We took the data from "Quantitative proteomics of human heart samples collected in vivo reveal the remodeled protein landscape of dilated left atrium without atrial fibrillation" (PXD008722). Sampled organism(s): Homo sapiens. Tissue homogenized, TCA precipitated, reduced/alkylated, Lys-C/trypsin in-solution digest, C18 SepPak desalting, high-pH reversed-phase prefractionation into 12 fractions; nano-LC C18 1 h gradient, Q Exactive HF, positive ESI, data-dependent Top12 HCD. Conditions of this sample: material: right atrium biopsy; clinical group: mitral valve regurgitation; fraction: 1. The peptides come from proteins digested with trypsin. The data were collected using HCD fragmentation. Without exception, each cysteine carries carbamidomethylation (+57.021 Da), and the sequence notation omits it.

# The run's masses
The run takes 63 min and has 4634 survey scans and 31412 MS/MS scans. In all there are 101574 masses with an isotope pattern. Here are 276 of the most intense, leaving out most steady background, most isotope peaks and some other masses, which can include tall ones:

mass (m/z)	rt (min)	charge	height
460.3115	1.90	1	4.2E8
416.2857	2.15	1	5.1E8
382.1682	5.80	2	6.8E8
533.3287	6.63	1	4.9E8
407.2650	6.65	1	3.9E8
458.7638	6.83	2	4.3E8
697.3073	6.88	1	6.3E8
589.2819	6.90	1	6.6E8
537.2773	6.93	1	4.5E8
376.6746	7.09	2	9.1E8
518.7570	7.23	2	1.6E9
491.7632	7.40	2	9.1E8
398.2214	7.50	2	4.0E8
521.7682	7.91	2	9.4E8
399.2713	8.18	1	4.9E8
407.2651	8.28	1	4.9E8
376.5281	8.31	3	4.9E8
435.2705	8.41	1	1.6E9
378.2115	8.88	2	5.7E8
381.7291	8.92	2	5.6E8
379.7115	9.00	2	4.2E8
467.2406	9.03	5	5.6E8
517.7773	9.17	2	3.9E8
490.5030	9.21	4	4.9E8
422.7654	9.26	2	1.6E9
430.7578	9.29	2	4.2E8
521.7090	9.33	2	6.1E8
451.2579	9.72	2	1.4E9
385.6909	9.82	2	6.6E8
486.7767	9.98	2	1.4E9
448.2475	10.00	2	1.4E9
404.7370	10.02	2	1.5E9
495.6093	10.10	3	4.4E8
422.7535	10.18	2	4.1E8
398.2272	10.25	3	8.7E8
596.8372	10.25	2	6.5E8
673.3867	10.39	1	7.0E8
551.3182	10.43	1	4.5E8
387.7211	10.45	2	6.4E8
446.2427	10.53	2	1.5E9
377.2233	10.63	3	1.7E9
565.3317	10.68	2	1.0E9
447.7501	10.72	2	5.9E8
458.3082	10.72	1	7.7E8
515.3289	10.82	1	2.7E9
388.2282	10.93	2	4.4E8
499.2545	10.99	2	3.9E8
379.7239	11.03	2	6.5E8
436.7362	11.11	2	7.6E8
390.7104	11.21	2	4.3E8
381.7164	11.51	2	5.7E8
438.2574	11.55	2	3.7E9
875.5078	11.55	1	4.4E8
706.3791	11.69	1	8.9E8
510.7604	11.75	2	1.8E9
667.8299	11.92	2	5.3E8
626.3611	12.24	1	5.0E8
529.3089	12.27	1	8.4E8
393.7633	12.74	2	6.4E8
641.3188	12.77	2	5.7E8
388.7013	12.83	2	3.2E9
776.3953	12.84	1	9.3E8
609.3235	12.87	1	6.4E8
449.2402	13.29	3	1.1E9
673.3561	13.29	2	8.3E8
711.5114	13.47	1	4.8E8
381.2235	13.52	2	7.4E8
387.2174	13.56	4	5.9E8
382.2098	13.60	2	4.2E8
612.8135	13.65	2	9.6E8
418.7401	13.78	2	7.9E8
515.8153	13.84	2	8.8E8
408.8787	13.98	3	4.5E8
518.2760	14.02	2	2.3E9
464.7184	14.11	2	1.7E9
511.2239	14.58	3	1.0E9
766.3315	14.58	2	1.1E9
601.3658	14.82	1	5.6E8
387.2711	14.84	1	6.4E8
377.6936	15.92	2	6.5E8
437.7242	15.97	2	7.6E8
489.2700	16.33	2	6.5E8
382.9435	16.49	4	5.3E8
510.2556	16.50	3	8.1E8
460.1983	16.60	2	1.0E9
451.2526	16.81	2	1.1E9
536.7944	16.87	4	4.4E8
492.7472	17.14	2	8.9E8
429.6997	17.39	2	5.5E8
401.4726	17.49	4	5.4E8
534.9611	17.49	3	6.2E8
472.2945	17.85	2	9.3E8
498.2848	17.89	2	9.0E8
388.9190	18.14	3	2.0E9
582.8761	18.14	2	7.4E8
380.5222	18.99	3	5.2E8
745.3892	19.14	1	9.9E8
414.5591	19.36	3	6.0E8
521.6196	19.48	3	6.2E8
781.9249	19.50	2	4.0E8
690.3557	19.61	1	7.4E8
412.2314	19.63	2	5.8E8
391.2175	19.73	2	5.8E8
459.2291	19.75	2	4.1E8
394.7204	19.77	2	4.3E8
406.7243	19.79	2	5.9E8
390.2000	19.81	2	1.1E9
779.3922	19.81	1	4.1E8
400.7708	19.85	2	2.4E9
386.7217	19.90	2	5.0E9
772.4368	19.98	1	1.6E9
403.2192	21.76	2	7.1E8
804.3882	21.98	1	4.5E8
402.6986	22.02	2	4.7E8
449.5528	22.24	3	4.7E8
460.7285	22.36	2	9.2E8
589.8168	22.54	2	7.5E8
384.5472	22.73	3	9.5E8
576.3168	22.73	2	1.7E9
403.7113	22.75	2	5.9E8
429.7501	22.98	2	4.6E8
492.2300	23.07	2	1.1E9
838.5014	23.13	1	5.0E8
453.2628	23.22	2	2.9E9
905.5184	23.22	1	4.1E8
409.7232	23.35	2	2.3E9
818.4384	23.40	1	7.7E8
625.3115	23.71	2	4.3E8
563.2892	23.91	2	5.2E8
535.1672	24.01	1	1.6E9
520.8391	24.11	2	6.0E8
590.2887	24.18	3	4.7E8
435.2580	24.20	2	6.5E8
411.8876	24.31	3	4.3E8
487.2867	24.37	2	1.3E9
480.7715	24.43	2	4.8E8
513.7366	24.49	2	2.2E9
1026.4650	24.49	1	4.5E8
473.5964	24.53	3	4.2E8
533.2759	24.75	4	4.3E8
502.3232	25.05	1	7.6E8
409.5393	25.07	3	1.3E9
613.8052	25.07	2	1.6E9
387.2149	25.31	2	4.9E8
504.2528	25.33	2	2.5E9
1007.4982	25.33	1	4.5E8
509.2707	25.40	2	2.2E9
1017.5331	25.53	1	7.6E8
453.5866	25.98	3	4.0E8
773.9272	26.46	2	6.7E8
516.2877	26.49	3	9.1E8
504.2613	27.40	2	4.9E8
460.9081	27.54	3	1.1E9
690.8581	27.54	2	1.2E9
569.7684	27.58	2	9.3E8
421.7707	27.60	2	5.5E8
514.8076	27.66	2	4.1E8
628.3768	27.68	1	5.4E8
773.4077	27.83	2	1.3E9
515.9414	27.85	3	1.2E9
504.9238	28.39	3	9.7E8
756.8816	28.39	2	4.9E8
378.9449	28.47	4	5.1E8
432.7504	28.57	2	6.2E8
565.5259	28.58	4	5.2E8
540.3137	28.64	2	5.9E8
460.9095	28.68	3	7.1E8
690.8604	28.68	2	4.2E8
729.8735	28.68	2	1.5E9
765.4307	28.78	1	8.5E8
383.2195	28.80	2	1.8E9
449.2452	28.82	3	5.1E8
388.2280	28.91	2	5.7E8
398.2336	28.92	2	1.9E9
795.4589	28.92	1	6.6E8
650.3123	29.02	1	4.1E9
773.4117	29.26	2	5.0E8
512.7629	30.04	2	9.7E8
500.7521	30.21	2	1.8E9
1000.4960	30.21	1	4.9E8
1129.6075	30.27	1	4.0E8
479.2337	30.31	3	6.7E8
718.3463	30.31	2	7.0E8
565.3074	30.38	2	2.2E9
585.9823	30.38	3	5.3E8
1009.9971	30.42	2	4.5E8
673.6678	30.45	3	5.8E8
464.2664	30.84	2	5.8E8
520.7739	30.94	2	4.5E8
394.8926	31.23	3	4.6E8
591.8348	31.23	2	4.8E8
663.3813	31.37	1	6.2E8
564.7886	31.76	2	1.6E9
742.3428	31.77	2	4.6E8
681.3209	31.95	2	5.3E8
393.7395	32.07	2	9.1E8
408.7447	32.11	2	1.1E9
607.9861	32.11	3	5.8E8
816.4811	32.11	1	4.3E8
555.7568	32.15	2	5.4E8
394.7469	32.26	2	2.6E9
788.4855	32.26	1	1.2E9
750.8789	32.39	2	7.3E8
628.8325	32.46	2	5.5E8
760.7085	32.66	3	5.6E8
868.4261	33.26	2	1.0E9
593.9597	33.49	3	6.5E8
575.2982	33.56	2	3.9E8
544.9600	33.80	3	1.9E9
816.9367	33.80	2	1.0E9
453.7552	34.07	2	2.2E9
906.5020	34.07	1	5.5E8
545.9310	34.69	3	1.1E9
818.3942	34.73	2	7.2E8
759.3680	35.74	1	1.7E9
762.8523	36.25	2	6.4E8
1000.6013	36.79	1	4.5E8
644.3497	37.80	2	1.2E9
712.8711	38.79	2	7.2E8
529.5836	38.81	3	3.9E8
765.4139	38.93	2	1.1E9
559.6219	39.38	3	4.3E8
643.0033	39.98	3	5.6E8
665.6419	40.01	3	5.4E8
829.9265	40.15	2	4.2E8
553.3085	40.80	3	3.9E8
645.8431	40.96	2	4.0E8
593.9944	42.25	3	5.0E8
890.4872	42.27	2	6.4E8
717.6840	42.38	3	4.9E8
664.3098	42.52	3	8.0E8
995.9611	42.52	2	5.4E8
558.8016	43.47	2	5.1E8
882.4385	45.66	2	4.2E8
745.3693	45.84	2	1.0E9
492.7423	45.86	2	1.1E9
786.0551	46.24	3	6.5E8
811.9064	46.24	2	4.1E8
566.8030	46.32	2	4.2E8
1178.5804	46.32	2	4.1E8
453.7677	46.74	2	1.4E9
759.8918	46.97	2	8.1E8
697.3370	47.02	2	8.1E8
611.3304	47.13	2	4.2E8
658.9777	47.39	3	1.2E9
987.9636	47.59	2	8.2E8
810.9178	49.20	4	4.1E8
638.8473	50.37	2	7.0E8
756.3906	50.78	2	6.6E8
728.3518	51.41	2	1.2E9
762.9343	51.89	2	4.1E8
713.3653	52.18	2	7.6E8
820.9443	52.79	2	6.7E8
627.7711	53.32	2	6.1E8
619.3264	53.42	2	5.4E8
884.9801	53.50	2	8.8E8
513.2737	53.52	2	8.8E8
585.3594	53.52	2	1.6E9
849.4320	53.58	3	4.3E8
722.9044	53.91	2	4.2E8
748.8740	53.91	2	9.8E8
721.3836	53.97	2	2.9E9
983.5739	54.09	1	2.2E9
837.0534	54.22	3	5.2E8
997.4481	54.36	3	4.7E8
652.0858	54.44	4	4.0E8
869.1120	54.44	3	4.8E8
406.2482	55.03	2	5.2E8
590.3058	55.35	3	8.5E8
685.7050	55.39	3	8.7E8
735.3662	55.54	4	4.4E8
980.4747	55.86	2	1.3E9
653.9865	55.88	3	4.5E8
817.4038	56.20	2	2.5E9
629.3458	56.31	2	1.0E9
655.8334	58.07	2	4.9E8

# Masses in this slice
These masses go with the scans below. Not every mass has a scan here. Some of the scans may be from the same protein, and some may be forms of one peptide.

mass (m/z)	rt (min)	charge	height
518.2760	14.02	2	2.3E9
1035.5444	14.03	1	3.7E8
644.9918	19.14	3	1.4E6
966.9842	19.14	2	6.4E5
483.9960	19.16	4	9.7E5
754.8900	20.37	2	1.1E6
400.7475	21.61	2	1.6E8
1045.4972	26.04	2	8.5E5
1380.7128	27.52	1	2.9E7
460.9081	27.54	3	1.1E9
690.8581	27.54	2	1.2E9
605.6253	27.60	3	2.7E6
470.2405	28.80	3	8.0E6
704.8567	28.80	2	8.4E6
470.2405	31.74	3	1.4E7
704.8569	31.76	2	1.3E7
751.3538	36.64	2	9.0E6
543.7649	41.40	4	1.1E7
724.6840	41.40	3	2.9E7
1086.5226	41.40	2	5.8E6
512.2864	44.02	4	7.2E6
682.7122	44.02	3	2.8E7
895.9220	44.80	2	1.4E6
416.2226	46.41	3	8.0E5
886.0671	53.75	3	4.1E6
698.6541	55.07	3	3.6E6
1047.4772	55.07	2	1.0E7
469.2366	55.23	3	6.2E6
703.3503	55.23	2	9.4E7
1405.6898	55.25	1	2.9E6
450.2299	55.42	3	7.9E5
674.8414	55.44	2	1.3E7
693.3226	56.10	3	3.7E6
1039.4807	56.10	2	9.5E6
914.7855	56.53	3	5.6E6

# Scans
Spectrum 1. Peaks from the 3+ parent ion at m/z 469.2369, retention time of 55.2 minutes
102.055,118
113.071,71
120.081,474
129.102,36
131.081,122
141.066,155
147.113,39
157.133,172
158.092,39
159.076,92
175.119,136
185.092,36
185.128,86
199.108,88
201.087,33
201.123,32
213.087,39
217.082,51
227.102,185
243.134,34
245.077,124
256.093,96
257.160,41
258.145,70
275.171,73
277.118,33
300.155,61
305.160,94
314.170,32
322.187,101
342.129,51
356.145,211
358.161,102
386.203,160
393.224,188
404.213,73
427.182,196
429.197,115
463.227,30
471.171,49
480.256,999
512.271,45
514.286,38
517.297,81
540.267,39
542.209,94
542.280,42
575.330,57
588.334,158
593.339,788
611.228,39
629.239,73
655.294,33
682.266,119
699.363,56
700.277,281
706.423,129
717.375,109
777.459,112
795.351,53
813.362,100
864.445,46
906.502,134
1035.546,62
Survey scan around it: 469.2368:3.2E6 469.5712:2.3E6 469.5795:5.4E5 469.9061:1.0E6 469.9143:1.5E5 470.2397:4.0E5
Match: GTDPEEAILSAFR (0.99)
Source protein: Myosin regulatory light chain 2, atrial isoform (MYL7, Q01449)
What each peak is: 175.12 y1, 322.19 y2, 393.22 y3, 480.26 y4, 593.34 y5, 706.42 y6, 777.46 y7, 906.50 y8, 1035.55 y9, 159.08 b2, 629.24 b6, 700.28 b7, 813.36 b8, 158.09 y1-NH3, 305.16 y2-NH3, 575.33 y5-H2O, 141.07 b2-H2O, 256.09 b3-H2O, 611.23 b6-H2O, 682.27 b7-H2O, 795.35 b8-H2O, 131.08 a2, 157.13 int AI-CO, 185.09 int DP-CO, 185.13 int AI, 199.11 int PE-CO, 201.09 int EA, 201.12 int LS, 213.09 int DP, 217.08 int TD, 227.10 int PE, 314.17 int EAI, 342.13 int DPE, 356.15 int PEE, 427.18 int PEEA, 471.17 int DPEE, 540.27 int PEEAI, 102.06 immonium E, 120.08 immonium F

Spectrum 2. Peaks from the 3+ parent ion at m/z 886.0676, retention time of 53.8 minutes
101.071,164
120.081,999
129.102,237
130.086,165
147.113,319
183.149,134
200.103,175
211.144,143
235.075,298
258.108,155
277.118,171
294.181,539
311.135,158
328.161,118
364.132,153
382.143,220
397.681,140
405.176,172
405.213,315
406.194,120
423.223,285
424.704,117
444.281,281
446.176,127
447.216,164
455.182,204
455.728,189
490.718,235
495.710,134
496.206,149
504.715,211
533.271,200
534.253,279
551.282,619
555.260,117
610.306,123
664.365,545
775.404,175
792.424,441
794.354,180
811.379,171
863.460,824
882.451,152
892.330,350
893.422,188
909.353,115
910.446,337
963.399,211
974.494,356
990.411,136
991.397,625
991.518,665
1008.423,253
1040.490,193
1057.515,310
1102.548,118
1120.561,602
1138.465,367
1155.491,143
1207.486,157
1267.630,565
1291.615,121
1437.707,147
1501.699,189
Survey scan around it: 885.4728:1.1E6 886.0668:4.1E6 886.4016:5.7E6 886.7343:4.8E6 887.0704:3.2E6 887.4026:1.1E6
Match: QAQRGS(+79.97)SNVFSM(+15.99)FEQAQIQEFK (0.80); QAQRGSS(+79.97)NVFSM(+15.99)FEQAQIQEFK (0.20)
Source protein: Myosin regulatory light chain 2, atrial isoform (MYL7, Q01449)
What each peak is for the first candidate: 147.11 y1, 294.18 y2, 423.22 y3, 551.28 y4, 664.37 y5, 792.42 y6, 863.46 y7, 991.52 y8, 1120.56 y9, 1267.63 y10, 1501.70 y12, 200.10 b2, 328.16 b3, 909.35 b8, 455.18 b8(2+), 1008.42 b9, 504.72 b9(2+), 1155.49 b10, 129.10 y1-H2O, 130.09 y1-NH3, 405.21 y3-H2O, 406.19 y3-NH3, 533.27 y4-H2O, 534.25 y4-NH3, 775.40 y6-NH3, 974.49 y8-NH3, 1102.55 y9-H2O, 1437.71 y12-CH4SO, 311.14 b3-NH3, 610.31 b6-H3PO4, 811.38 b8-H3PO4, 892.33 b8-NH3, 446.18 b8-H2O(2+), 910.45 b9-H3PO4, 990.41 b9-H2O, 991.40 b9-NH3, 455.73 b9-H3PO4(2+), 495.71 b9-H2O(2+), 496.21 b9-NH3(2+), 1057.52 b10-H3PO4, 1138.47 b10-NH3, 101.07 a1, 235.08 int SM(+15.99), 258.11 int EQ, 277.12 int FE, 364.13 int FSM(+15.99)-H2O, 382.14 int FSM(+15.99), 405.18 int FEQ, 120.08 immonium F

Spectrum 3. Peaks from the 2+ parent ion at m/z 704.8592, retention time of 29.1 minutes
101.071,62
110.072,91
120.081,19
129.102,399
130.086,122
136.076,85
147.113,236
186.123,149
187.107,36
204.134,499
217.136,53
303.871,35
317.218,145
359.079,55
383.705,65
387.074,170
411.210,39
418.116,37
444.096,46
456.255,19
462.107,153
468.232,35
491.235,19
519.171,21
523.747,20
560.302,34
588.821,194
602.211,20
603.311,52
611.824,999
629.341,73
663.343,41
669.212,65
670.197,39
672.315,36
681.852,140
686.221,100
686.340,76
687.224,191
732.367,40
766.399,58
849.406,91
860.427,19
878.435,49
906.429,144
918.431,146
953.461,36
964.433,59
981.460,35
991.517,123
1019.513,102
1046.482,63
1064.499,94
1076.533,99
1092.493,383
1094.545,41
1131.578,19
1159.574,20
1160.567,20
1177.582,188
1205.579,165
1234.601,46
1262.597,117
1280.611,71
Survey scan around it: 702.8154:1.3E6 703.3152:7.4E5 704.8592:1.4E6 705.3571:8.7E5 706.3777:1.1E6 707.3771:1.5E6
Match: ADLRETYS(+27.99)QLGK (0.90)
Source protein: Myosin regulatory light chain 2, atrial isoform (MYL7, Q01449)
What each peak is: 147.11 y1, 204.13 y2, 317.22 y3, 560.30 y5, 953.46 y8, 611.82 y10(2+), 456.26 b4, 686.34 b6, 849.41 b7, 964.43 b8, 1092.49 b9, 1205.58 b10, 1262.60 b11, 129.10 y1-H2O, 130.09 y1-NH3, 186.12 y2-H2O, 187.11 y2-NH3, 603.31 y10-NH3(2+), 1064.50 a9, 1177.58 a10, 1234.60 a11, 101.07 immonium Q, 136.08 immonium Y

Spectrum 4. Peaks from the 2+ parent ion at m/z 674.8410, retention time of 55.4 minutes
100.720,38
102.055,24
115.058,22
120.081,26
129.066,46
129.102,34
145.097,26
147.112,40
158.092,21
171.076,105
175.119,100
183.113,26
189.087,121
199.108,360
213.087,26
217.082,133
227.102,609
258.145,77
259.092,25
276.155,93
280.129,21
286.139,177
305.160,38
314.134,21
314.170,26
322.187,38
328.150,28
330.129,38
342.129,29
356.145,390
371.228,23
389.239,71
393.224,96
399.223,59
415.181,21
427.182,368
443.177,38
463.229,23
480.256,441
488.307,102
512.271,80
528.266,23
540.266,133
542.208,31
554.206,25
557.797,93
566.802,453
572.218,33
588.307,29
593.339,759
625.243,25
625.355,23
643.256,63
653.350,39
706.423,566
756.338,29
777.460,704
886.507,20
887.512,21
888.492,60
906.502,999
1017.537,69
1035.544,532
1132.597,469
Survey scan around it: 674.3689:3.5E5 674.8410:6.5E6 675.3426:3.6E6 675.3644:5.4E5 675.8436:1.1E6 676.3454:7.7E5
Compared with scan 1, this peptide measures about 57.02 Da lighter. The peaks in common include that scan's y2, y3, y4, y5, y6, y7, y8 and y9. Moved by the same mass: scan 1's b6 to 572.22 (b5 here), b7 to 643.26 (b6 here), b8 to 756.34 (b7 here).
Match: TDPEEAILSAFR (0.99)
Source protein: Myosin regulatory light chain 2, atrial isoform (MYL7, Q01449)
What each peak is: 175.12 y1, 322.19 y2, 393.22 y3, 480.26 y4, 593.34 y5, 706.42 y6, 777.46 y7, 906.50 y8, 1035.54 y9, 1132.60 y10, 566.80 y10(2+), 217.08 b2, 314.13 b3, 443.18 b4, 572.22 b5, 643.26 b6, 756.34 b7, 158.09 y1-NH3, 305.16 y2-NH3, 463.23 y4-NH3, 888.49 y8-H2O, 1017.54 y9-H2O, 557.80 y10-H2O(2+), 554.21 b5-H2O, 625.24 b6-H2O, 189.09 a2, 286.14 a3, 415.18 a4, 199.11 int PE-CO, 213.09 int DP, 227.10 int PE, 259.09 int EE, 314.17 int EAI, 330.13 int EEA, 342.13 int DPE, 356.15 int PEE, 427.18 int PEEA, 540.27 int PEEAI, 653.35 int PEEAIL, 102.06 immonium E, 120.08 immonium F

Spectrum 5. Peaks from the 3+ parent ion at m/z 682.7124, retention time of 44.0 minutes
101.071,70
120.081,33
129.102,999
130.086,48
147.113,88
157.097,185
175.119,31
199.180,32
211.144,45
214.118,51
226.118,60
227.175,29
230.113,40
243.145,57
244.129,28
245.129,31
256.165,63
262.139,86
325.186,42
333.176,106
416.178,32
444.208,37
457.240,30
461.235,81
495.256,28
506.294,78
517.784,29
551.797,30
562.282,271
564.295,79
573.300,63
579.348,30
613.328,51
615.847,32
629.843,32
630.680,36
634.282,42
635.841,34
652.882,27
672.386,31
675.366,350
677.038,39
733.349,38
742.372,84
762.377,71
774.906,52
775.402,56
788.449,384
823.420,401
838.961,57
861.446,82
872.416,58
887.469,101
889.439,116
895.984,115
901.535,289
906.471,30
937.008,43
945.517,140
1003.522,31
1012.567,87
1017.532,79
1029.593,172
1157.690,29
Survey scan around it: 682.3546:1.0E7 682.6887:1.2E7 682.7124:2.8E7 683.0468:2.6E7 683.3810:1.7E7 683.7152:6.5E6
Match: GVVNKDEFKQLLLTQADK (0.99)
Source protein: Myosin regulatory light chain 2, atrial isoform (MYL7, Q01449)
What each peak is: 147.11 y1, 262.14 y2, 333.18 y3, 461.24 y4, 562.28 y5, 675.37 y6, 788.45 y7, 901.54 y8, 1029.59 y9, 1157.69 y10, 579.35 y10(2+), 652.88 y11(2+), 838.96 y14(2+), 895.98 y15(2+), 945.52 y16(2+), 630.68 y16(3+), 157.10 b2, 256.17 b3, 613.33 b6, 742.37 b7, 889.44 b8, 1017.53 b9, 573.30 b10(2+), 629.84 b11(2+), 130.09 y1-NH3, 244.13 y2-H2O, 444.21 y4-NH3, 1012.57 y9-NH3, 506.29 y9-H2O(2+), 887.47 y15-NH3(2+), 937.01 y16-NH3(2+), 872.42 b8-NH3, 564.30 b10-H2O(2+), 129.10 a2, 861.45 a8, 677.04 prec-NH3(3+), 199.18 int LL-CO, 214.12 int VN, 227.18 int LL, 230.11 int TQ, 243.15 int NK, 416.18 int TQAD, 457.24 int VNKD, 101.07 immonium Q, 120.08 immonium F

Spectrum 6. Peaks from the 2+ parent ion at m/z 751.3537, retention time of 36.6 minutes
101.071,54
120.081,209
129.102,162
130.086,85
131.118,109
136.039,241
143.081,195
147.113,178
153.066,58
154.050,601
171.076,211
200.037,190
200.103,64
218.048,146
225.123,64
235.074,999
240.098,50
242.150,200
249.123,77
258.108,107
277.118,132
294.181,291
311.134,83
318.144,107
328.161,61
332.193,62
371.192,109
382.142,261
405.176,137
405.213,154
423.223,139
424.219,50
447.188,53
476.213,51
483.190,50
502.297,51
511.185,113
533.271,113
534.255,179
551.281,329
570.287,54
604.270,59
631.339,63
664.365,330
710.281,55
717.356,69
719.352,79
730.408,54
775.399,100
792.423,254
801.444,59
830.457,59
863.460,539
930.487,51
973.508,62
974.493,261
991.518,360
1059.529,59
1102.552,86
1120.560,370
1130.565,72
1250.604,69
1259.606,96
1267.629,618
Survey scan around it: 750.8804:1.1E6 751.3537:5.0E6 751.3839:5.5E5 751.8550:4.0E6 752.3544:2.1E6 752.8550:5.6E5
Match: SM(+15.99)FEQAQIQEFK (0.99)
Source protein: Myosin regulatory light chain 2, atrial isoform (MYL7, Q01449)
What each peak is: 147.11 y1, 294.18 y2, 423.22 y3, 551.28 y4, 664.37 y5, 792.42 y6, 863.46 y7, 991.52 y8, 1120.56 y9, 1267.63 y10, 235.07 b2, 382.14 b3, 511.19 b4, 710.28 b6, 129.10 y1-H2O, 130.09 y1-NH3, 405.21 y3-H2O, 533.27 y4-H2O, 534.26 y4-NH3, 775.40 y6-NH3, 973.51 y8-H2O, 974.49 y8-NH3, 1102.55 y9-H2O, 1250.60 y10-NH3, 171.08 b2-CH4SO, 318.14 b3-CH4SO, 447.19 b4-CH4SO, 483.19 a4, 719.35 prec-CH4SO(2+), 200.10 int QA, 240.10 int EQ-H2O, 242.15 int QI, 249.12 int FE-CO, 258.11 int EQ, 277.12 int FE, 328.16 int QAQ, 371.19 int IQE, 405.18 int FEQ, 476.21 int FEQA, 101.07 immonium Q, 120.08 immonium F

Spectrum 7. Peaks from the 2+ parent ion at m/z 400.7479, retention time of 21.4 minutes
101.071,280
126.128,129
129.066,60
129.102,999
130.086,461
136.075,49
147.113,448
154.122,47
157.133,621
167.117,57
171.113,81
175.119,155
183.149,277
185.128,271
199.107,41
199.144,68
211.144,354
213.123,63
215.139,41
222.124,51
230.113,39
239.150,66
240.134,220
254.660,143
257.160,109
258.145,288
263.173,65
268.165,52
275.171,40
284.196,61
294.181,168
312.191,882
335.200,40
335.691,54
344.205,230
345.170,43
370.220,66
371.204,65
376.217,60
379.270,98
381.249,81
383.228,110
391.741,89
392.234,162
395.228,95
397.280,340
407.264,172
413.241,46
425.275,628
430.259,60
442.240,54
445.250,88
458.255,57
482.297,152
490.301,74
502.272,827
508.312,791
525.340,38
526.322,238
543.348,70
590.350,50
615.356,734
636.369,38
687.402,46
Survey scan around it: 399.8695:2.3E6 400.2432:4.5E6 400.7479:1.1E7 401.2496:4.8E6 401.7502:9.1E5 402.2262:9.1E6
Match: LAEVIQK (0.30); TPLITQK (0.20)
What each peak is for the first candidate: 147.11 y1, 275.17 y2, 687.40 y6, 344.21 y6(2+), 185.13 b2, 413.24 b4, 526.32 b5, 129.10 y1-H2O, 130.09 y1-NH3, 257.16 y2-H2O, 258.15 y2-NH3, 335.20 y6-H2O(2+), 335.69 y6-NH3(2+), 167.12 b2-H2O, 395.23 b4-H2O, 508.31 b5-H2O, 636.37 b6-H2O, 157.13 a2, 391.74 prec-H2O(2+), 392.23 prec-NH3(2+), 101.07 immonium Q

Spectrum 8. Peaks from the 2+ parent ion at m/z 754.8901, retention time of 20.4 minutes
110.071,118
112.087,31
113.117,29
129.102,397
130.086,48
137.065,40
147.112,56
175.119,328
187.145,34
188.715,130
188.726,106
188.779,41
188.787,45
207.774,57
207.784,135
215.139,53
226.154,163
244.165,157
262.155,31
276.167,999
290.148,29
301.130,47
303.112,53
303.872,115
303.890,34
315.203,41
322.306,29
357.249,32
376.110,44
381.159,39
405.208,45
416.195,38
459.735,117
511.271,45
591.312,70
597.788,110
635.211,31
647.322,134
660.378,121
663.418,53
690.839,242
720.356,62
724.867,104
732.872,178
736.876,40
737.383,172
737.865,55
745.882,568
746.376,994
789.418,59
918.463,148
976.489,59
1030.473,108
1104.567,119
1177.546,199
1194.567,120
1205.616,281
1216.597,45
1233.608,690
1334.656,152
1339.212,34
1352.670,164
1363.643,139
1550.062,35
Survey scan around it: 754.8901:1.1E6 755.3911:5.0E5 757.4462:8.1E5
Match: KSVFEEEVRETR (0.99)
Source protein: Lamin-B2 (LMNB2, Q03252)
What each peak is: 175.12 y1, 276.17 y2, 405.21 y3, 660.38 y5, 789.42 y6, 918.46 y7, 459.74 y7(2+), 1194.57 y9, 597.79 y9(2+), 647.32 y10(2+), 690.84 y11(2+), 315.20 b3, 591.31 b5, 720.36 b6, 1104.57 b9, 1233.61 b10, 1334.66 b11, 1030.47 y8-NH3, 1177.55 y9-NH3, 1363.64 y11-NH3, 416.20 b7-H2O(2+), 1205.62 a10, 745.88 prec-H2O(2+), 746.38 prec-NH3(2+), 112.09 immonium R-NH3

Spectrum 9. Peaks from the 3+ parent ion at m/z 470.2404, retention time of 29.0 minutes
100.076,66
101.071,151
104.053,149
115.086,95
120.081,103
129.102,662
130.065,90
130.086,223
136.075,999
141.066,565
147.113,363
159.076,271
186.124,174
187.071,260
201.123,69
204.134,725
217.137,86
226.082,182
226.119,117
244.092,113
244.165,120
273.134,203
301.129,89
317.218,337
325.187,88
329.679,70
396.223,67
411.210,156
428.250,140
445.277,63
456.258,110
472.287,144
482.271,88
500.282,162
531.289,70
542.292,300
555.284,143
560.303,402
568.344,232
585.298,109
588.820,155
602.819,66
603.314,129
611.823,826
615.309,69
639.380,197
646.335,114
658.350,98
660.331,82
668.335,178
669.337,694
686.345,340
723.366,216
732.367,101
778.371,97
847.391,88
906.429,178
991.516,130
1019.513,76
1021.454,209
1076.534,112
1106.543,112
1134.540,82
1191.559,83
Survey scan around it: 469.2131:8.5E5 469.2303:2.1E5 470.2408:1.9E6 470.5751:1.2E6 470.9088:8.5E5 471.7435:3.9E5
Same neutral mass as scan 3, at another charge and at about the same time. Recurring here: that scan's b4, b6, y1, y2, y3, y5 and y10(2+).
Match: ADLRETYS(+27.99)QLGK (0.90)
Source protein: Myosin regulatory light chain 2, atrial isoform (MYL7, Q01449)
What each peak is: 147.11 y1, 204.13 y2, 317.22 y3, 445.28 y4, 560.30 y5, 723.37 y6, 555.28 y9(2+), 611.82 y10(2+), 669.34 y11(2+), 187.07 b2, 456.26 b4, 585.30 b5, 686.35 b6, 129.10 y1-H2O, 130.09 y1-NH3, 186.12 y2-H2O, 428.25 y4-NH3, 542.29 y5-H2O, 602.82 y10-H2O(2+), 603.31 y10-NH3(2+), 660.33 y11-H2O(2+), 668.34 b6-H2O, 159.08 a2, 658.35 a6, 226.08 int S(+27.99)Q-H2O, 244.09 int S(+27.99)Q, 500.28 int LRET, 101.07 immonium Q, 136.08 immonium Y

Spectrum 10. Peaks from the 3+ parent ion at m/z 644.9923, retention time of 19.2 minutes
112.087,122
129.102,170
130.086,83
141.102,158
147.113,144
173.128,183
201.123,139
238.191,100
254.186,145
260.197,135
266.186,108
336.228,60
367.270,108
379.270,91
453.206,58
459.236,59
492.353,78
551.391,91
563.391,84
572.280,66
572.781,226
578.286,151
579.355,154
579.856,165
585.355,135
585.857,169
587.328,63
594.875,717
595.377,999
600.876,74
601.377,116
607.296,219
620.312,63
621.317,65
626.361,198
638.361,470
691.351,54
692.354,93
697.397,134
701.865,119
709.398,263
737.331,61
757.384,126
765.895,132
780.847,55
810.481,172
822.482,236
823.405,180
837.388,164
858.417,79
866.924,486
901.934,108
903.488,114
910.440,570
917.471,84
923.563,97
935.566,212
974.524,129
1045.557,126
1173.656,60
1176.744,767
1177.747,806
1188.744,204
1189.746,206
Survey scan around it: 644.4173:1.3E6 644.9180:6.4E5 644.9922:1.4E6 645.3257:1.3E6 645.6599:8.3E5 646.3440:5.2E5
Match: LSSDQNDKAASAAREELK (0.99)
Source protein: Lamin-B2 (LMNB2, Q03252)
What each peak is: 147.11 y1, 260.20 y2, 903.49 y8, 974.52 y9, 1045.56 y10, 1173.66 y11, 587.33 y11(2+), 701.87 y13(2+), 765.90 y14(2+), 823.41 y15(2+), 866.92 y16(2+), 578.29 y16(3+), 910.44 y17(2+), 607.30 y17(3+), 201.12 b2, 837.39 b16(2+), 129.10 y1-H2O, 130.09 y1-NH3, 757.38 y14-NH3(2+), 858.42 y16-NH3(2+), 901.93 y17-NH3(2+), 173.13 a2, 112.09 immonium R-NH3

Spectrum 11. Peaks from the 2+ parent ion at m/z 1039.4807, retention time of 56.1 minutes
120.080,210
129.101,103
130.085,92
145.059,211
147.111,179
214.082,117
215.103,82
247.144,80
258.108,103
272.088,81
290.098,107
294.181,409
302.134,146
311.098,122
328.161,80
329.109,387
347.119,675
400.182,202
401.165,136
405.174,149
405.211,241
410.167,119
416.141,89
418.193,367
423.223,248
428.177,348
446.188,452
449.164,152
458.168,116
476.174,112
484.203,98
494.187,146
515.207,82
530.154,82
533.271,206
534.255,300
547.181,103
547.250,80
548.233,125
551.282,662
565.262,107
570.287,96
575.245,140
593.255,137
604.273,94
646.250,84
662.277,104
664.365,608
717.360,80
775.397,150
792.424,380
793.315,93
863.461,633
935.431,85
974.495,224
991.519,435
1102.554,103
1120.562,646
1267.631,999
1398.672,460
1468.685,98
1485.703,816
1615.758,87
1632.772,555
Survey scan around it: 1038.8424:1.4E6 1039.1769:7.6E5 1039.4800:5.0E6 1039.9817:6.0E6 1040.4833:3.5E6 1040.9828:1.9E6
Compared with scan 6, the neutral mass is about 576.25 Da heavier. Recurring here: scan 6's y3, y4, y5, y6, y7, y8, y9 and y10.
Match: GSSN(+0.98)VFSMFEQAQIQEFK (0.99)
Source protein: Myosin regulatory light chain 2, atrial isoform (MYL7, Q01449)
What each peak is: 147.11 y1, 294.18 y2, 423.22 y3, 551.28 y4, 664.37 y5, 792.42 y6, 863.46 y7, 991.52 y8, 1120.56 y9, 1267.63 y10, 1398.67 y11, 1485.70 y12, 1632.77 y13, 145.06 b2, 347.12 b4, 446.19 b5, 593.26 b6, 129.10 y1-H2O, 130.09 y1-NH3, 405.21 y3-H2O, 533.27 y4-H2O, 534.26 y4-NH3, 775.40 y6-NH3, 974.50 y8-NH3, 1102.55 y9-H2O, 1468.69 y12-NH3, 1615.76 y13-NH3, 214.08 b3-H2O, 329.11 b4-H2O, 428.18 b5-H2O, 575.25 b6-H2O, 662.28 b7-H2O, 793.32 b8-H2O, 418.19 a5, 565.26 a6, 215.10 int N(+0.98)V, 247.14 int VF, 258.11 int EQ, 272.09 int SSN(+0.98)-H2O, 290.10 int SSN(+0.98), 302.13 int SN(+0.98)V, 328.16 int QAQ, 405.17 int FEQ, 120.08 immonium F

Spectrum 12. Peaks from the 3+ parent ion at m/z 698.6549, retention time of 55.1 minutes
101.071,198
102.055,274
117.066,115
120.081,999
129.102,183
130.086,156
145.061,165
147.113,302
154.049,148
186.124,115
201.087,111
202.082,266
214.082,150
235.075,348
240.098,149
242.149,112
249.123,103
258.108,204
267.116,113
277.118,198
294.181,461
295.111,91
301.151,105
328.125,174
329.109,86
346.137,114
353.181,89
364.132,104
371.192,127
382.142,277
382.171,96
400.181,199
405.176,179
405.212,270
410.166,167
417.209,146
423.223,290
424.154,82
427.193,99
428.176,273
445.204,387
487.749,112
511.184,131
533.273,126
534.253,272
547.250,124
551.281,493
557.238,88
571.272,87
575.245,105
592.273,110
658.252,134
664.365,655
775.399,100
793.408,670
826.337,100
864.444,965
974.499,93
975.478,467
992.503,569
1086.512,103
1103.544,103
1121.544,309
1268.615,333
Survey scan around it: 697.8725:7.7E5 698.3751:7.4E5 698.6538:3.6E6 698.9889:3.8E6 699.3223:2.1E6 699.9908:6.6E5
Against scan 11, the neutral mass is about 16.00 Da heavier. The peaks in common include scan 11's b2, y1, y2, y3, y4 and y5.
Match: GSSNVFSM(+15.99)FEQAQ(+0.98)IQEFK (0.99)
Source protein: Myosin regulatory light chain 2, atrial isoform (MYL7, Q01449)
What each peak is: 147.11 y1, 294.18 y2, 423.22 y3, 551.28 y4, 664.37 y5, 793.41 y6, 864.44 y7, 992.50 y8, 1121.54 y9, 1268.62 y10, 145.06 b2, 346.14 b4, 445.20 b5, 592.27 b6, 826.34 b8, 129.10 y1-H2O, 130.09 y1-NH3, 405.21 y3-H2O, 533.27 y4-H2O, 534.25 y4-NH3, 775.40 y6-H2O, 974.50 y8-H2O, 975.48 y8-NH3, 487.75 y8-H2O(2+), 1103.54 y9-H2O, 214.08 b3-H2O, 328.13 b4-H2O, 329.11 b4-NH3, 427.19 b5-H2O, 428.18 b5-NH3, 575.25 b6-NH3, 117.07 a2, 417.21 a5, 201.09 int AQ(+0.98), 202.08 int SN, 235.08 int SM(+15.99), 240.10 int EQ-H2O, 242.15 int IQ, 249.12 int FE-CO, 258.11 int EQ, 267.12 int M(+15.99)F-CO, 277.12 int FE, 295.11 int M(+15.99)F, 301.15 int SNV, 364.13 int FSM(+15.99)-H2O, 371.19 int Q(+0.98)IQ, 382.14 int FSM(+15.99), 405.18 int FEQ, 424.15 int M(+15.99)FE, 511.18 int SM(+15.99)FE, 101.07 immonium Q, 102.06 immonium E, 120.08 immonium F

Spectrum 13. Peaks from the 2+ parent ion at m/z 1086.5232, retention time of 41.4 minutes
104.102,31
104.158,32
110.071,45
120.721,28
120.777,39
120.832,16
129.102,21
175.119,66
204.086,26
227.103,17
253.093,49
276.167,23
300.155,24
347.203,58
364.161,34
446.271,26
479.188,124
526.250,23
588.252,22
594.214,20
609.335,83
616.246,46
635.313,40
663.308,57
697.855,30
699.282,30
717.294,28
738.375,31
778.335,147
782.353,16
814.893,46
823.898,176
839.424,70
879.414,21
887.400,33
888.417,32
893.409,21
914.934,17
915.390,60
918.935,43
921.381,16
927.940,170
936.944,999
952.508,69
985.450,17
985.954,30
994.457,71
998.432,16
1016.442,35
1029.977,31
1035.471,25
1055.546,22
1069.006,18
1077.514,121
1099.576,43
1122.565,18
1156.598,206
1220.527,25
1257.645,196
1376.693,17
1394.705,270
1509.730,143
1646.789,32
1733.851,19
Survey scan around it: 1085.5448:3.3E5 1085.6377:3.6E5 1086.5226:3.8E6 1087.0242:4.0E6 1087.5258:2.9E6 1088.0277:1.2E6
Match: IADPEHDHTGFLTEYVATR (0.99)
Source protein: Mitogen-activated protein kinase 3 (MAPK3, P27361)
What each peak is: 175.12 y1, 276.17 y2, 347.20 y3, 446.27 y4, 609.34 y5, 738.38 y6, 839.42 y7, 952.51 y8, 1099.58 y9, 1156.60 y10, 1257.65 y11, 1394.71 y12, 697.86 y12(2+), 1509.73 y13, 1646.79 y14, 823.90 y14(2+), 888.42 y15(2+), 936.94 y16(2+), 994.46 y17(2+), 1029.98 y18(2+), 300.16 b3, 526.25 b5, 663.31 b6, 778.34 b7, 915.39 b8, 1016.44 b9, 1220.53 b11, 782.35 b14(2+), 1376.69 y12-H2O, 814.89 y14-H2O(2+), 879.41 y15-H2O(2+), 927.94 y16-H2O(2+), 985.45 y17-H2O(2+), 985.95 y17-NH3(2+), 998.43 b9-H2O, 635.31 a6, 887.40 a8, 1077.51 prec-H2O(2+), 227.10 int PE, 253.09 int HD, 364.16 int PEH, 479.19 int DPEH, 616.25 int PEHDH, 717.29 int PEHDHT, 110.07 immonium H

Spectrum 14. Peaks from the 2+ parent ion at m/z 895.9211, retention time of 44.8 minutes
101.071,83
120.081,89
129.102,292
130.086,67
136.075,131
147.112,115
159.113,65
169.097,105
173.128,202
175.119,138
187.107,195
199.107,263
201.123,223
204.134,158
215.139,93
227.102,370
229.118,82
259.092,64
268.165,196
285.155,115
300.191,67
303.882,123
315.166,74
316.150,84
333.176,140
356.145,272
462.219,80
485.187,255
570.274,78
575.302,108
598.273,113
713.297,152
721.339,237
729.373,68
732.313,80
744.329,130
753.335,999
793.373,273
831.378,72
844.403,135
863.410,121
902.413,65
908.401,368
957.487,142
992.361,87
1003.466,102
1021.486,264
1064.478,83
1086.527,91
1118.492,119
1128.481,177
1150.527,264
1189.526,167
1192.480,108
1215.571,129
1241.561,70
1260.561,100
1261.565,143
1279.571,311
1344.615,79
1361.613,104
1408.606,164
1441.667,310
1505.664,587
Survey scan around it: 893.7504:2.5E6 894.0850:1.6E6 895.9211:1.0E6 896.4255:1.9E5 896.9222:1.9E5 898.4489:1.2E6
Match: VSVPEEELDAM(+15.99)LQ(+0.98)EGK (0.99)
Source protein: Myosin regulatory light chain 2, atrial isoform (MYL7, Q01449)
What each peak is: 147.11 y1, 204.13 y2, 333.18 y3, 462.22 y4, 575.30 y5, 793.37 y7, 908.40 y8, 1021.49 y9, 1150.53 y10, 1279.57 y11, 1408.61 y12, 1505.66 y13, 753.34 y13(2+), 187.11 b2, 129.10 y1-H2O, 130.09 y1-NH3, 315.17 y3-H2O, 316.15 y3-NH3, 729.37 y7-CH4SO, 844.40 y8-CH4SO, 957.49 y9-CH4SO, 1003.47 y9-H2O, 1086.53 y10-CH4SO, 1215.57 y11-CH4SO, 1261.57 y11-H2O, 1344.62 y12-CH4SO, 1441.67 y13-CH4SO, 721.34 y13-CH4SO(2+), 744.33 y13-H2O(2+), 169.10 b2-H2O, 268.17 b3-H2O, 159.11 a2, 199.11 int PE-CO, 201.12 int LD-CO, 227.10 int PE, 229.12 int LD, 259.09 int EE, 356.15 int PEE, 485.19 int PEEE, 598.27 int PEEEL, 713.30 int PEEELD

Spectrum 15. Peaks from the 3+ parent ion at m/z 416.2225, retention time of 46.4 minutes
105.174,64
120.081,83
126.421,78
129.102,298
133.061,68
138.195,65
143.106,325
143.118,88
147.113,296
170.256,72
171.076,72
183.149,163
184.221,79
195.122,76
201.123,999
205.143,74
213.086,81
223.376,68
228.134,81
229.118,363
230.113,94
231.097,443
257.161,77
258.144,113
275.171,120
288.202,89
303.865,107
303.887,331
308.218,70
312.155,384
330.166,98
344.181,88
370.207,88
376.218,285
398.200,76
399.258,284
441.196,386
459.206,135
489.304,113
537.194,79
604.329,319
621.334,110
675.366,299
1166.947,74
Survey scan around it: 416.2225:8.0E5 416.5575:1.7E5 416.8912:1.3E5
Match: unidentified

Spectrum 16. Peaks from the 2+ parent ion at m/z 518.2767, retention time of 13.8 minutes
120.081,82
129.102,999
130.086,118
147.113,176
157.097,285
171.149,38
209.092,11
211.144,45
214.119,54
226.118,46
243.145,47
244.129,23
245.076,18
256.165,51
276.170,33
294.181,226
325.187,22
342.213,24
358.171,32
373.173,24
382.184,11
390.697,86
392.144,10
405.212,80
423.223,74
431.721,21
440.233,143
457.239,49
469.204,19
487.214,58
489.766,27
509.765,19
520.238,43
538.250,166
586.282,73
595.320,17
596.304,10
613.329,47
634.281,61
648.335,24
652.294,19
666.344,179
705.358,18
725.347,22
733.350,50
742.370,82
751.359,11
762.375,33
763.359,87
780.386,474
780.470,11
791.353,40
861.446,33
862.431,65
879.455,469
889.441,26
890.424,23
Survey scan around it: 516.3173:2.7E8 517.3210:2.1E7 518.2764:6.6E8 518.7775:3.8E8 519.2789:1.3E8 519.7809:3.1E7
Relative to scan 5, this peptide measures about 1010.58 Da lighter. The peaks in common include that scan's b2, b3, b6, b7, b8 and y1. Moved by the same mass, divided by the ion's charge: that scan's y15(2+) to 390.70 (y6(2+) here), y16(2+) to 440.23 (y7(2+) here).
Match: GVVNKDEFK (0.99)
Source protein: Myosin regulatory light chain 2, atrial isoform (MYL7, Q01449)
What each peak is: 147.11 y1, 294.18 y2, 423.22 y3, 538.25 y4, 666.34 y5, 780.39 y6, 390.70 y6(2+), 879.46 y7, 440.23 y7(2+), 489.77 y8(2+), 157.10 b2, 256.17 b3, 613.33 b6, 742.37 b7, 889.44 b8, 130.09 y1-NH3, 276.17 y2-H2O, 405.21 y3-H2O, 520.24 y4-H2O, 648.34 y5-H2O, 762.38 y6-H2O, 763.36 y6-NH3, 382.18 y6-NH3(2+), 861.45 y7-H2O, 862.43 y7-NH3, 431.72 y7-NH3(2+), 595.32 b6-H2O, 596.30 b6-NH3, 725.35 b7-NH3, 129.10 a2, 509.77 prec-NH3(2+), 214.12 int VN, 243.15 int NK, 244.13 int KD, 245.08 int DE, 342.21 int VNK, 358.17 int NKD, 373.17 int KDE, 392.14 int DEF, 457.24 int VNKD, 487.21 int NKDE, 120.08 immonium F

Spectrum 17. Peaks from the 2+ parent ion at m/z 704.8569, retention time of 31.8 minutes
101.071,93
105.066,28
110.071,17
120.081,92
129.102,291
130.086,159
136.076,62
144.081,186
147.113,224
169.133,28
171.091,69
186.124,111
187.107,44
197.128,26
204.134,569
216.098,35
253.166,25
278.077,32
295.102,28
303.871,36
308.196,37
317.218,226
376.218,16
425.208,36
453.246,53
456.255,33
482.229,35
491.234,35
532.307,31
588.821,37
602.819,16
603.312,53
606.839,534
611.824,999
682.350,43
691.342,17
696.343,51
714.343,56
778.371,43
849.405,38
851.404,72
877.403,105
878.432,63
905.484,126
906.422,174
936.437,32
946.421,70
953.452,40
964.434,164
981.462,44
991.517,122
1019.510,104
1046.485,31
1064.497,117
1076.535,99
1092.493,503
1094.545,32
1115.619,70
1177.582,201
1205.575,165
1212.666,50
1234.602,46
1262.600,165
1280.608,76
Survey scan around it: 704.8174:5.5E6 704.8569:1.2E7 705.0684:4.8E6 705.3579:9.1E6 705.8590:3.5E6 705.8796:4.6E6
Same neutral mass as scan 9, at another charge, but 3 min later. A modification may sit on another residue here, which would move the fragments between the two sites. Shared peaks include scan 9's b4, y1, y2, y3 and y10(2+).
Match: ADLRET(+27.99)YSQLGK (0.85)
Source protein: Myosin regulatory light chain 2, atrial isoform (MYL7, Q01449)
What each peak is: 147.11 y1, 204.13 y2, 317.22 y3, 532.31 y5, 953.45 y8, 611.82 y10(2+), 456.26 b4, 714.34 b6, 877.40 b7, 964.43 b8, 1092.49 b9, 1205.58 b10, 1262.60 b11, 129.10 y1-H2O, 130.09 y1-NH3, 186.12 y2-H2O, 187.11 y2-NH3, 936.44 y8-NH3, 602.82 y10-H2O(2+), 603.31 y10-NH3(2+), 946.42 b8-H2O, 849.41 a7, 1064.50 a9, 1177.58 a10, 1234.60 a11, 696.34 prec-NH3(2+), 216.10 int SQ, 101.07 immonium Q, 136.08 immonium Y

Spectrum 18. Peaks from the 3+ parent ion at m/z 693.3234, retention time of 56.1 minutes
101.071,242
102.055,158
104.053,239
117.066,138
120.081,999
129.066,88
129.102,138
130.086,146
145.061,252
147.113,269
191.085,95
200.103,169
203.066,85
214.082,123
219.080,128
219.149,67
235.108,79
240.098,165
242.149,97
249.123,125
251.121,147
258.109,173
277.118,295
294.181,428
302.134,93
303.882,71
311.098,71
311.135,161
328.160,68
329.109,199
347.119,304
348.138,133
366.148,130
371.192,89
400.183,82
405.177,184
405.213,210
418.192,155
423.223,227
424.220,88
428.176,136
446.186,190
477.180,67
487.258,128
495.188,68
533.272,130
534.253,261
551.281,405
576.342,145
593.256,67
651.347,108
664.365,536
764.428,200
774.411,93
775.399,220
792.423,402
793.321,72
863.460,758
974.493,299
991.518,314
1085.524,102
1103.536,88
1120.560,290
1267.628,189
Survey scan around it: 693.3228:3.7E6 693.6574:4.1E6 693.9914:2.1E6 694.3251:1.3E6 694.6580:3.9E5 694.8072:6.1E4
Same neutral mass as scan 11, at another charge and at about the same time. Recurring here: scan 11's y3, y4, y5, y6, y7, y8, y9 and y10.
Match: GSSN(+0.98)VFSMFEQAQIQEFK (0.99)
Source protein: Myosin regulatory light chain 2, atrial isoform (MYL7, Q01449)
What each peak is: 147.11 y1, 294.18 y2, 423.22 y3, 551.28 y4, 664.37 y5, 792.42 y6, 863.46 y7, 991.52 y8, 1120.56 y9, 1267.63 y10, 145.06 b2, 347.12 b4, 446.19 b5, 593.26 b6, 129.10 y1-H2O, 130.09 y1-NH3, 405.21 y3-H2O, 533.27 y4-H2O, 534.25 y4-NH3, 774.41 y6-H2O, 775.40 y6-NH3, 974.49 y8-NH3, 487.26 y8-H2O(2+), 1103.54 y9-NH3, 214.08 b3-H2O, 329.11 b4-H2O, 428.18 b5-H2O, 793.32 b8-H2O, 117.07 a2, 418.19 a5, 191.09 int SM-CO, 200.10 int QA, 203.07 int SN(+0.98), 219.08 int SM, 235.11 int FS, 240.10 int EQ-H2O, 242.15 int QI, 249.12 int FE-CO, 258.11 int EQ, 277.12 int FE, 302.13 int SN(+0.98)V, 328.16 int QAQ, 348.14 int FSM-H2O, 366.15 int FSM, 371.19 int IQE, 405.18 int FEQ, 495.19 int SMFE, 101.07 immonium Q, 102.06 immonium E, 104.05 immonium M, 120.08 immonium F

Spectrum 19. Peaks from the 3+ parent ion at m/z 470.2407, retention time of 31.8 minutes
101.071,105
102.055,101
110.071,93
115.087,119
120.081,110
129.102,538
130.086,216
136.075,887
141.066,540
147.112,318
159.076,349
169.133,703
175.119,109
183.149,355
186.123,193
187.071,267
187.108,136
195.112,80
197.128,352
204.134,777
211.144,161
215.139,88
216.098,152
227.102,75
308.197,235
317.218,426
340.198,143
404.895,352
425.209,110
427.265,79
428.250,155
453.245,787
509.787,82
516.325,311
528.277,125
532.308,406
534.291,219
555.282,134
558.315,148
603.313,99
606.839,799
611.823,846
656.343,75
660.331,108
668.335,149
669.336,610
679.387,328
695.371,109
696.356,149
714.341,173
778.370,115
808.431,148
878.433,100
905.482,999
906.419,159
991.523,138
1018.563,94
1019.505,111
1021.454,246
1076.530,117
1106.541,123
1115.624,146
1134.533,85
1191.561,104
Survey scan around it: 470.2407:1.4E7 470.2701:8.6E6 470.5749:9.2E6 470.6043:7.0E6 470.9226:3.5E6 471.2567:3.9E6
Same precursor as scan 9, but 3 min later. A modification may sit on another residue here, which would move the fragments between the two sites. The peaks in common include that scan's b2, y1, y2, y3, y9(2+), y10(2+) and y11(2+).
Match: ADLRET(+27.99)YSQLGK (0.85)
Source protein: Myosin regulatory light chain 2, atrial isoform (MYL7, Q01449)
What each peak is: 147.11 y1, 204.13 y2, 317.22 y3, 532.31 y5, 695.37 y6, 555.28 y9(2+), 611.82 y10(2+), 669.34 y11(2+), 187.07 b2, 714.34 b6, 129.10 y1-H2O, 130.09 y1-NH3, 186.12 y2-H2O, 187.11 y2-NH3, 427.27 y4-H2O, 428.25 y4-NH3, 603.31 y10-NH3(2+), 660.33 y11-H2O(2+), 159.08 a2, 528.28 int LRET(+27.99), 101.07 immonium Q, 102.06 immonium E, 136.08 immonium Y

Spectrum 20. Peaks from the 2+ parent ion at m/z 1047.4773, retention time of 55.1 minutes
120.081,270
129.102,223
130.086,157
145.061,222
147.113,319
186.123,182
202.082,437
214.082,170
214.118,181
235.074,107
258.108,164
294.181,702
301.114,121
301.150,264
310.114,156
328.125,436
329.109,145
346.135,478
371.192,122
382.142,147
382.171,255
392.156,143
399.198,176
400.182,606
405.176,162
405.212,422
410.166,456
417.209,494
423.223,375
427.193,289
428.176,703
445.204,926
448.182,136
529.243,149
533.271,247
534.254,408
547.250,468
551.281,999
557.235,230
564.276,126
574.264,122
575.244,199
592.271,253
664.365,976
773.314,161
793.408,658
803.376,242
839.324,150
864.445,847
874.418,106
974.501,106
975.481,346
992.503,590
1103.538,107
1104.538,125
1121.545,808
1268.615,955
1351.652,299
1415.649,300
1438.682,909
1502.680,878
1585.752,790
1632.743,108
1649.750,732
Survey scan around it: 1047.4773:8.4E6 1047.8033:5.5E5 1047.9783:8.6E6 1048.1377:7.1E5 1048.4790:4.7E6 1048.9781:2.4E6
The same neutral mass as scan 12, at another charge and at about the same time. The peaks in common include that scan's y3, y4, y5, y6, y7, y8, y9 and y10.
Match: GSSNVFSM(+15.99)FEQAQ(+0.98)IQEFK (0.99)
Source protein: Myosin regulatory light chain 2, atrial isoform (MYL7, Q01449)
What each peak is: 147.11 y1, 294.18 y2, 423.22 y3, 551.28 y4, 664.37 y5, 793.41 y6, 864.45 y7, 992.50 y8, 1121.55 y9, 1268.62 y10, 1415.65 y11, 1502.68 y12, 1649.75 y13, 145.06 b2, 346.14 b4, 445.20 b5, 592.27 b6, 129.10 y1-H2O, 130.09 y1-NH3, 405.21 y3-H2O, 533.27 y4-H2O, 534.25 y4-NH3, 974.50 y8-H2O, 975.48 y8-NH3, 1103.54 y9-H2O, 1351.65 y11-CH4SO, 1438.68 y12-CH4SO, 1585.75 y13-CH4SO, 214.08 b3-H2O, 328.13 b4-H2O, 329.11 b4-NH3, 427.19 b5-H2O, 428.18 b5-NH3, 574.26 b6-H2O, 575.24 b6-NH3, 417.21 a5, 564.28 a6, 186.12 int NV-CO, 202.08 int SN, 214.12 int NV, 235.07 int SM(+15.99), 258.11 int EQ, 301.15 int SNV, 371.19 int Q(+0.98)IQ, 382.14 int FSM(+15.99), 405.18 int FEQ, 120.08 immonium F, 1104.54 y9-H2O M+1

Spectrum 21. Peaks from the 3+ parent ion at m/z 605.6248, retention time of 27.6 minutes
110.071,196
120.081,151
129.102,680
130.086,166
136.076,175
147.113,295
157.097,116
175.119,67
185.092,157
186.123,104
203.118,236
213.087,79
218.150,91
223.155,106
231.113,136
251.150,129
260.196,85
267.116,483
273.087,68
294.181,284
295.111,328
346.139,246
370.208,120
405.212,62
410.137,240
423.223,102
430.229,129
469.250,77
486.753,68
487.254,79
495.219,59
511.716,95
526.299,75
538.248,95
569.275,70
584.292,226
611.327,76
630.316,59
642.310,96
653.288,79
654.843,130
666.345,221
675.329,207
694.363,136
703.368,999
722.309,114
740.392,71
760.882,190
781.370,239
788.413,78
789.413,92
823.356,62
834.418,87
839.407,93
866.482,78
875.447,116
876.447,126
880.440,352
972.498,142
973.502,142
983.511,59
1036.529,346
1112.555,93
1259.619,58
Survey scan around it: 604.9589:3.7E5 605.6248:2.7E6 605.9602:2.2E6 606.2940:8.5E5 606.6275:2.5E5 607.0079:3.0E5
Compared with scan 16, the neutral mass is about 779.31 Da heavier. Shared peaks include scan 16's y1, y2, y3, y4 and y5.
Match: M(+15.99)FDPSGKGVVN(+0.98)KDEFK (0.99)
Source protein: Myosin regulatory light chain 2, atrial isoform (MYL7, Q01449)
What each peak is: 147.11 y1, 294.18 y2, 423.22 y3, 538.25 y4, 666.35 y5, 781.37 y6, 880.44 y7, 1036.53 y9, 611.33 y11(2+), 654.84 y12(2+), 703.37 y13(2+), 469.25 y13(3+), 760.88 y14(2+), 834.42 y15(2+), 295.11 b2, 410.14 b3, 129.10 y1-H2O, 130.09 y1-NH3, 405.21 y3-H2O, 694.36 y13-H2O(2+), 231.11 b2-CH4SO, 346.14 b3-CH4SO, 267.12 a2, 584.29 prec-CH4SO(3+), 157.10 int GV, 185.09 int PS, 186.12 int GK, 213.09 int DP, 370.21 int PSGK, 526.30 int PSGKGV, 120.08 immonium F

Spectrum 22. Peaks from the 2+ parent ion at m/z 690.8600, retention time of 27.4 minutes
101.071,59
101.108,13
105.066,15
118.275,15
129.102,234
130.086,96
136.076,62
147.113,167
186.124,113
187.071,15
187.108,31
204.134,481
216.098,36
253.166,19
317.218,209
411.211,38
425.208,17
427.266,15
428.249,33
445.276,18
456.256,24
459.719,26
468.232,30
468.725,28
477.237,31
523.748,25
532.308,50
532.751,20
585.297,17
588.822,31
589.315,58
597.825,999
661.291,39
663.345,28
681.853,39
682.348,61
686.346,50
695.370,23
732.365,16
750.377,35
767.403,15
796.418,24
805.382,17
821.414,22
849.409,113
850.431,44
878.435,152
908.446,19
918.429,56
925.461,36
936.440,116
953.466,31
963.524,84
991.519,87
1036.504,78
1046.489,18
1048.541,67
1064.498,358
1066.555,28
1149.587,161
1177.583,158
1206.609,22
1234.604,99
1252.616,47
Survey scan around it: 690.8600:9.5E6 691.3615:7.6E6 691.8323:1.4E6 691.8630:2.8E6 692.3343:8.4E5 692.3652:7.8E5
Relative to scan 17, this peptide measures about 27.99 Da lighter. Recurring here: scan 17's b4, y1, y2, y3 and y5. Moved by the same mass: that scan's b6 to 686.35, b7 to 849.41, b8 to 936.44, b9 to 1064.50, b10 to 1177.58.
Match: ADLRETYSQLGK (0.99)
Source protein: Myosin regulatory light chain 2, atrial isoform (MYL7, Q01449)
What each peak is: 147.11 y1, 204.13 y2, 317.22 y3, 445.28 y4, 532.31 y5, 695.37 y6, 796.42 y7, 925.46 y8, 597.83 y10(2+), 187.07 b2, 456.26 b4, 585.30 b5, 686.35 b6, 849.41 b7, 425.21 b7(2+), 936.44 b8, 468.73 b8(2+), 1064.50 b9, 532.75 b9(2+), 1177.58 b10, 1234.60 b11, 129.10 y1-H2O, 130.09 y1-NH3, 186.12 y2-H2O, 187.11 y2-NH3, 427.27 y4-H2O, 428.25 y4-NH3, 588.82 y10-H2O(2+), 589.32 y10-NH3(2+), 918.43 b8-H2O, 459.72 b8-H2O(2+), 1046.49 b9-H2O, 523.75 b9-H2O(2+), 821.41 a7, 908.45 a8, 1036.50 a9, 1149.59 a10, 1206.61 a11, 681.85 prec-H2O(2+), 682.35 prec-NH3(2+), 216.10 int SQ, 101.07 immonium Q, 101.11 immonium K, 136.08 immonium Y

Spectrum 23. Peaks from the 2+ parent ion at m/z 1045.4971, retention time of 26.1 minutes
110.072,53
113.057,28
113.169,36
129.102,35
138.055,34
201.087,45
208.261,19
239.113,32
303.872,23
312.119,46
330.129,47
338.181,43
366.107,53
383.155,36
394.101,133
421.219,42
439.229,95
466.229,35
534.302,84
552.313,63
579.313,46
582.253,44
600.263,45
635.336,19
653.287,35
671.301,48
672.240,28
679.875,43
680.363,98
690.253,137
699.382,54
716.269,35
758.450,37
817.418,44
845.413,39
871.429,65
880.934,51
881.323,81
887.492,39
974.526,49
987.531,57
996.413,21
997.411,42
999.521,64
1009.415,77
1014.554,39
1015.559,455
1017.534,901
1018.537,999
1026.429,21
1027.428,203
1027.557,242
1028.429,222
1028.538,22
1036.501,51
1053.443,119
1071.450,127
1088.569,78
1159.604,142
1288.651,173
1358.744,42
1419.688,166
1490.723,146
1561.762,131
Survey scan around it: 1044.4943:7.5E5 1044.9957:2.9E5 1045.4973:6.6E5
Match: EAEAQAAMEANSEGSLTRPK (0.99)
Source protein: Complexin-1 (CPLX1, O14810)
What each peak is: 758.45 y7, 887.49 y8, 974.53 y9, 1088.57 y10, 1159.60 y11, 1288.65 y12, 1419.69 y13, 1490.72 y14, 1561.76 y15, 845.41 y16(2+), 880.93 y17(2+), 201.09 b2, 330.13 b3, 600.26 b6, 671.30 b7, 129.10 y1-H2O, 312.12 b3-H2O, 383.16 b4-H2O, 582.25 b6-H2O, 653.29 b7-H2O

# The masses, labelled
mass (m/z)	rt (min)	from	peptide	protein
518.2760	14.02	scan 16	GVVNKDEFK	MYL7
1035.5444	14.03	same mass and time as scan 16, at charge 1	GVVNKDEFK	MYL7
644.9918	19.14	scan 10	LSSDQNDKAASAAREELK	LMNB2
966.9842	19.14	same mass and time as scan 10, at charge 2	LSSDQNDKAASAAREELK	LMNB2
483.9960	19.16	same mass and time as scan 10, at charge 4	LSSDQNDKAASAAREELK	LMNB2
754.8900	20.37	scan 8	KSVFEEEVRETR	LMNB2
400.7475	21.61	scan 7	LAEVIQK (only a guess)	-
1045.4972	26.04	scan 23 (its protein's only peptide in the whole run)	EAEAQAAMEANSEGSLTRPK	CPLX1 (rests on one peptide)
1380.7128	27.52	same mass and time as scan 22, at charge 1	ADLRETYSQLGK	MYL7
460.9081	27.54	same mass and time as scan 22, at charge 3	ADLRETYSQLGK	MYL7
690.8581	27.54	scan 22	ADLRETYSQLGK	MYL7
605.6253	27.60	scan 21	M(+15.99)FDPSGKGVVN(+0.98)KDEFK	MYL7
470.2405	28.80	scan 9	ADLRETYS(+27.99)QLGK	MYL7
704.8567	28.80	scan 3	ADLRETYS(+27.99)QLGK	MYL7
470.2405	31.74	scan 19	ADLRET(+27.99)YSQLGK	MYL7
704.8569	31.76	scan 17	ADLRET(+27.99)YSQLGK	MYL7
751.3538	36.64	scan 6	SM(+15.99)FEQAQIQEFK	MYL7
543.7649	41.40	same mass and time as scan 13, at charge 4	IADPEHDHTGFLTEYVATR	MAPK3
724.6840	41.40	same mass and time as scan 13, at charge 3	IADPEHDHTGFLTEYVATR	MAPK3
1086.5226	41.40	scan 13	IADPEHDHTGFLTEYVATR	MAPK3
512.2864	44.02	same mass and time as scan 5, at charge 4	GVVNKDEFKQLLLTQADK	MYL7
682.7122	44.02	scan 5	GVVNKDEFKQLLLTQADK	MYL7
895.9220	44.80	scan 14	VSVPEEELDAM(+15.99)LQ(+0.98)EGK	MYL7
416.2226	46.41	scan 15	no label	-
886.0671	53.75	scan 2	QAQRGS(+79.97)SNVFSM(+15.99)FEQAQIQEFK (site uncertain)	MYL7
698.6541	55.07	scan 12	GSSNVFSM(+15.99)FEQAQ(+0.98)IQEFK	MYL7
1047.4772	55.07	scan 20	GSSNVFSM(+15.99)FEQAQ(+0.98)IQEFK	MYL7
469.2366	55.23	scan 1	GTDPEEAILSAFR	MYL7
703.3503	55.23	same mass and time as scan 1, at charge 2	GTDPEEAILSAFR	MYL7
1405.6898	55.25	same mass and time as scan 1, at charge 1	GTDPEEAILSAFR	MYL7
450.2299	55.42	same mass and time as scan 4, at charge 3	TDPEEAILSAFR	MYL7
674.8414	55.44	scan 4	TDPEEAILSAFR	MYL7
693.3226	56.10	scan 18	GSSN(+0.98)VFSMFEQAQIQEFK	MYL7
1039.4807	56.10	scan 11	GSSN(+0.98)VFSMFEQAQIQEFK	MYL7
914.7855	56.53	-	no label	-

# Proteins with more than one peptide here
- Scans 1, 2, 3, 4, 5, 6, 9, 11, 12, 14, 16, 17, 18, 19, 20, 21 and 22: 10 peptides of Myosin regulatory light chain 2, atrial isoform (MYL7, Q01449). These scans cover residues 17-38, 55-82 and 100-137 of its 175 residues.
- Scans 8 and 10: 2 peptides of Lamin-B2 (LMNB2, Q03252). These scans cover residues 223-234 and 291-308 of its 620 residues.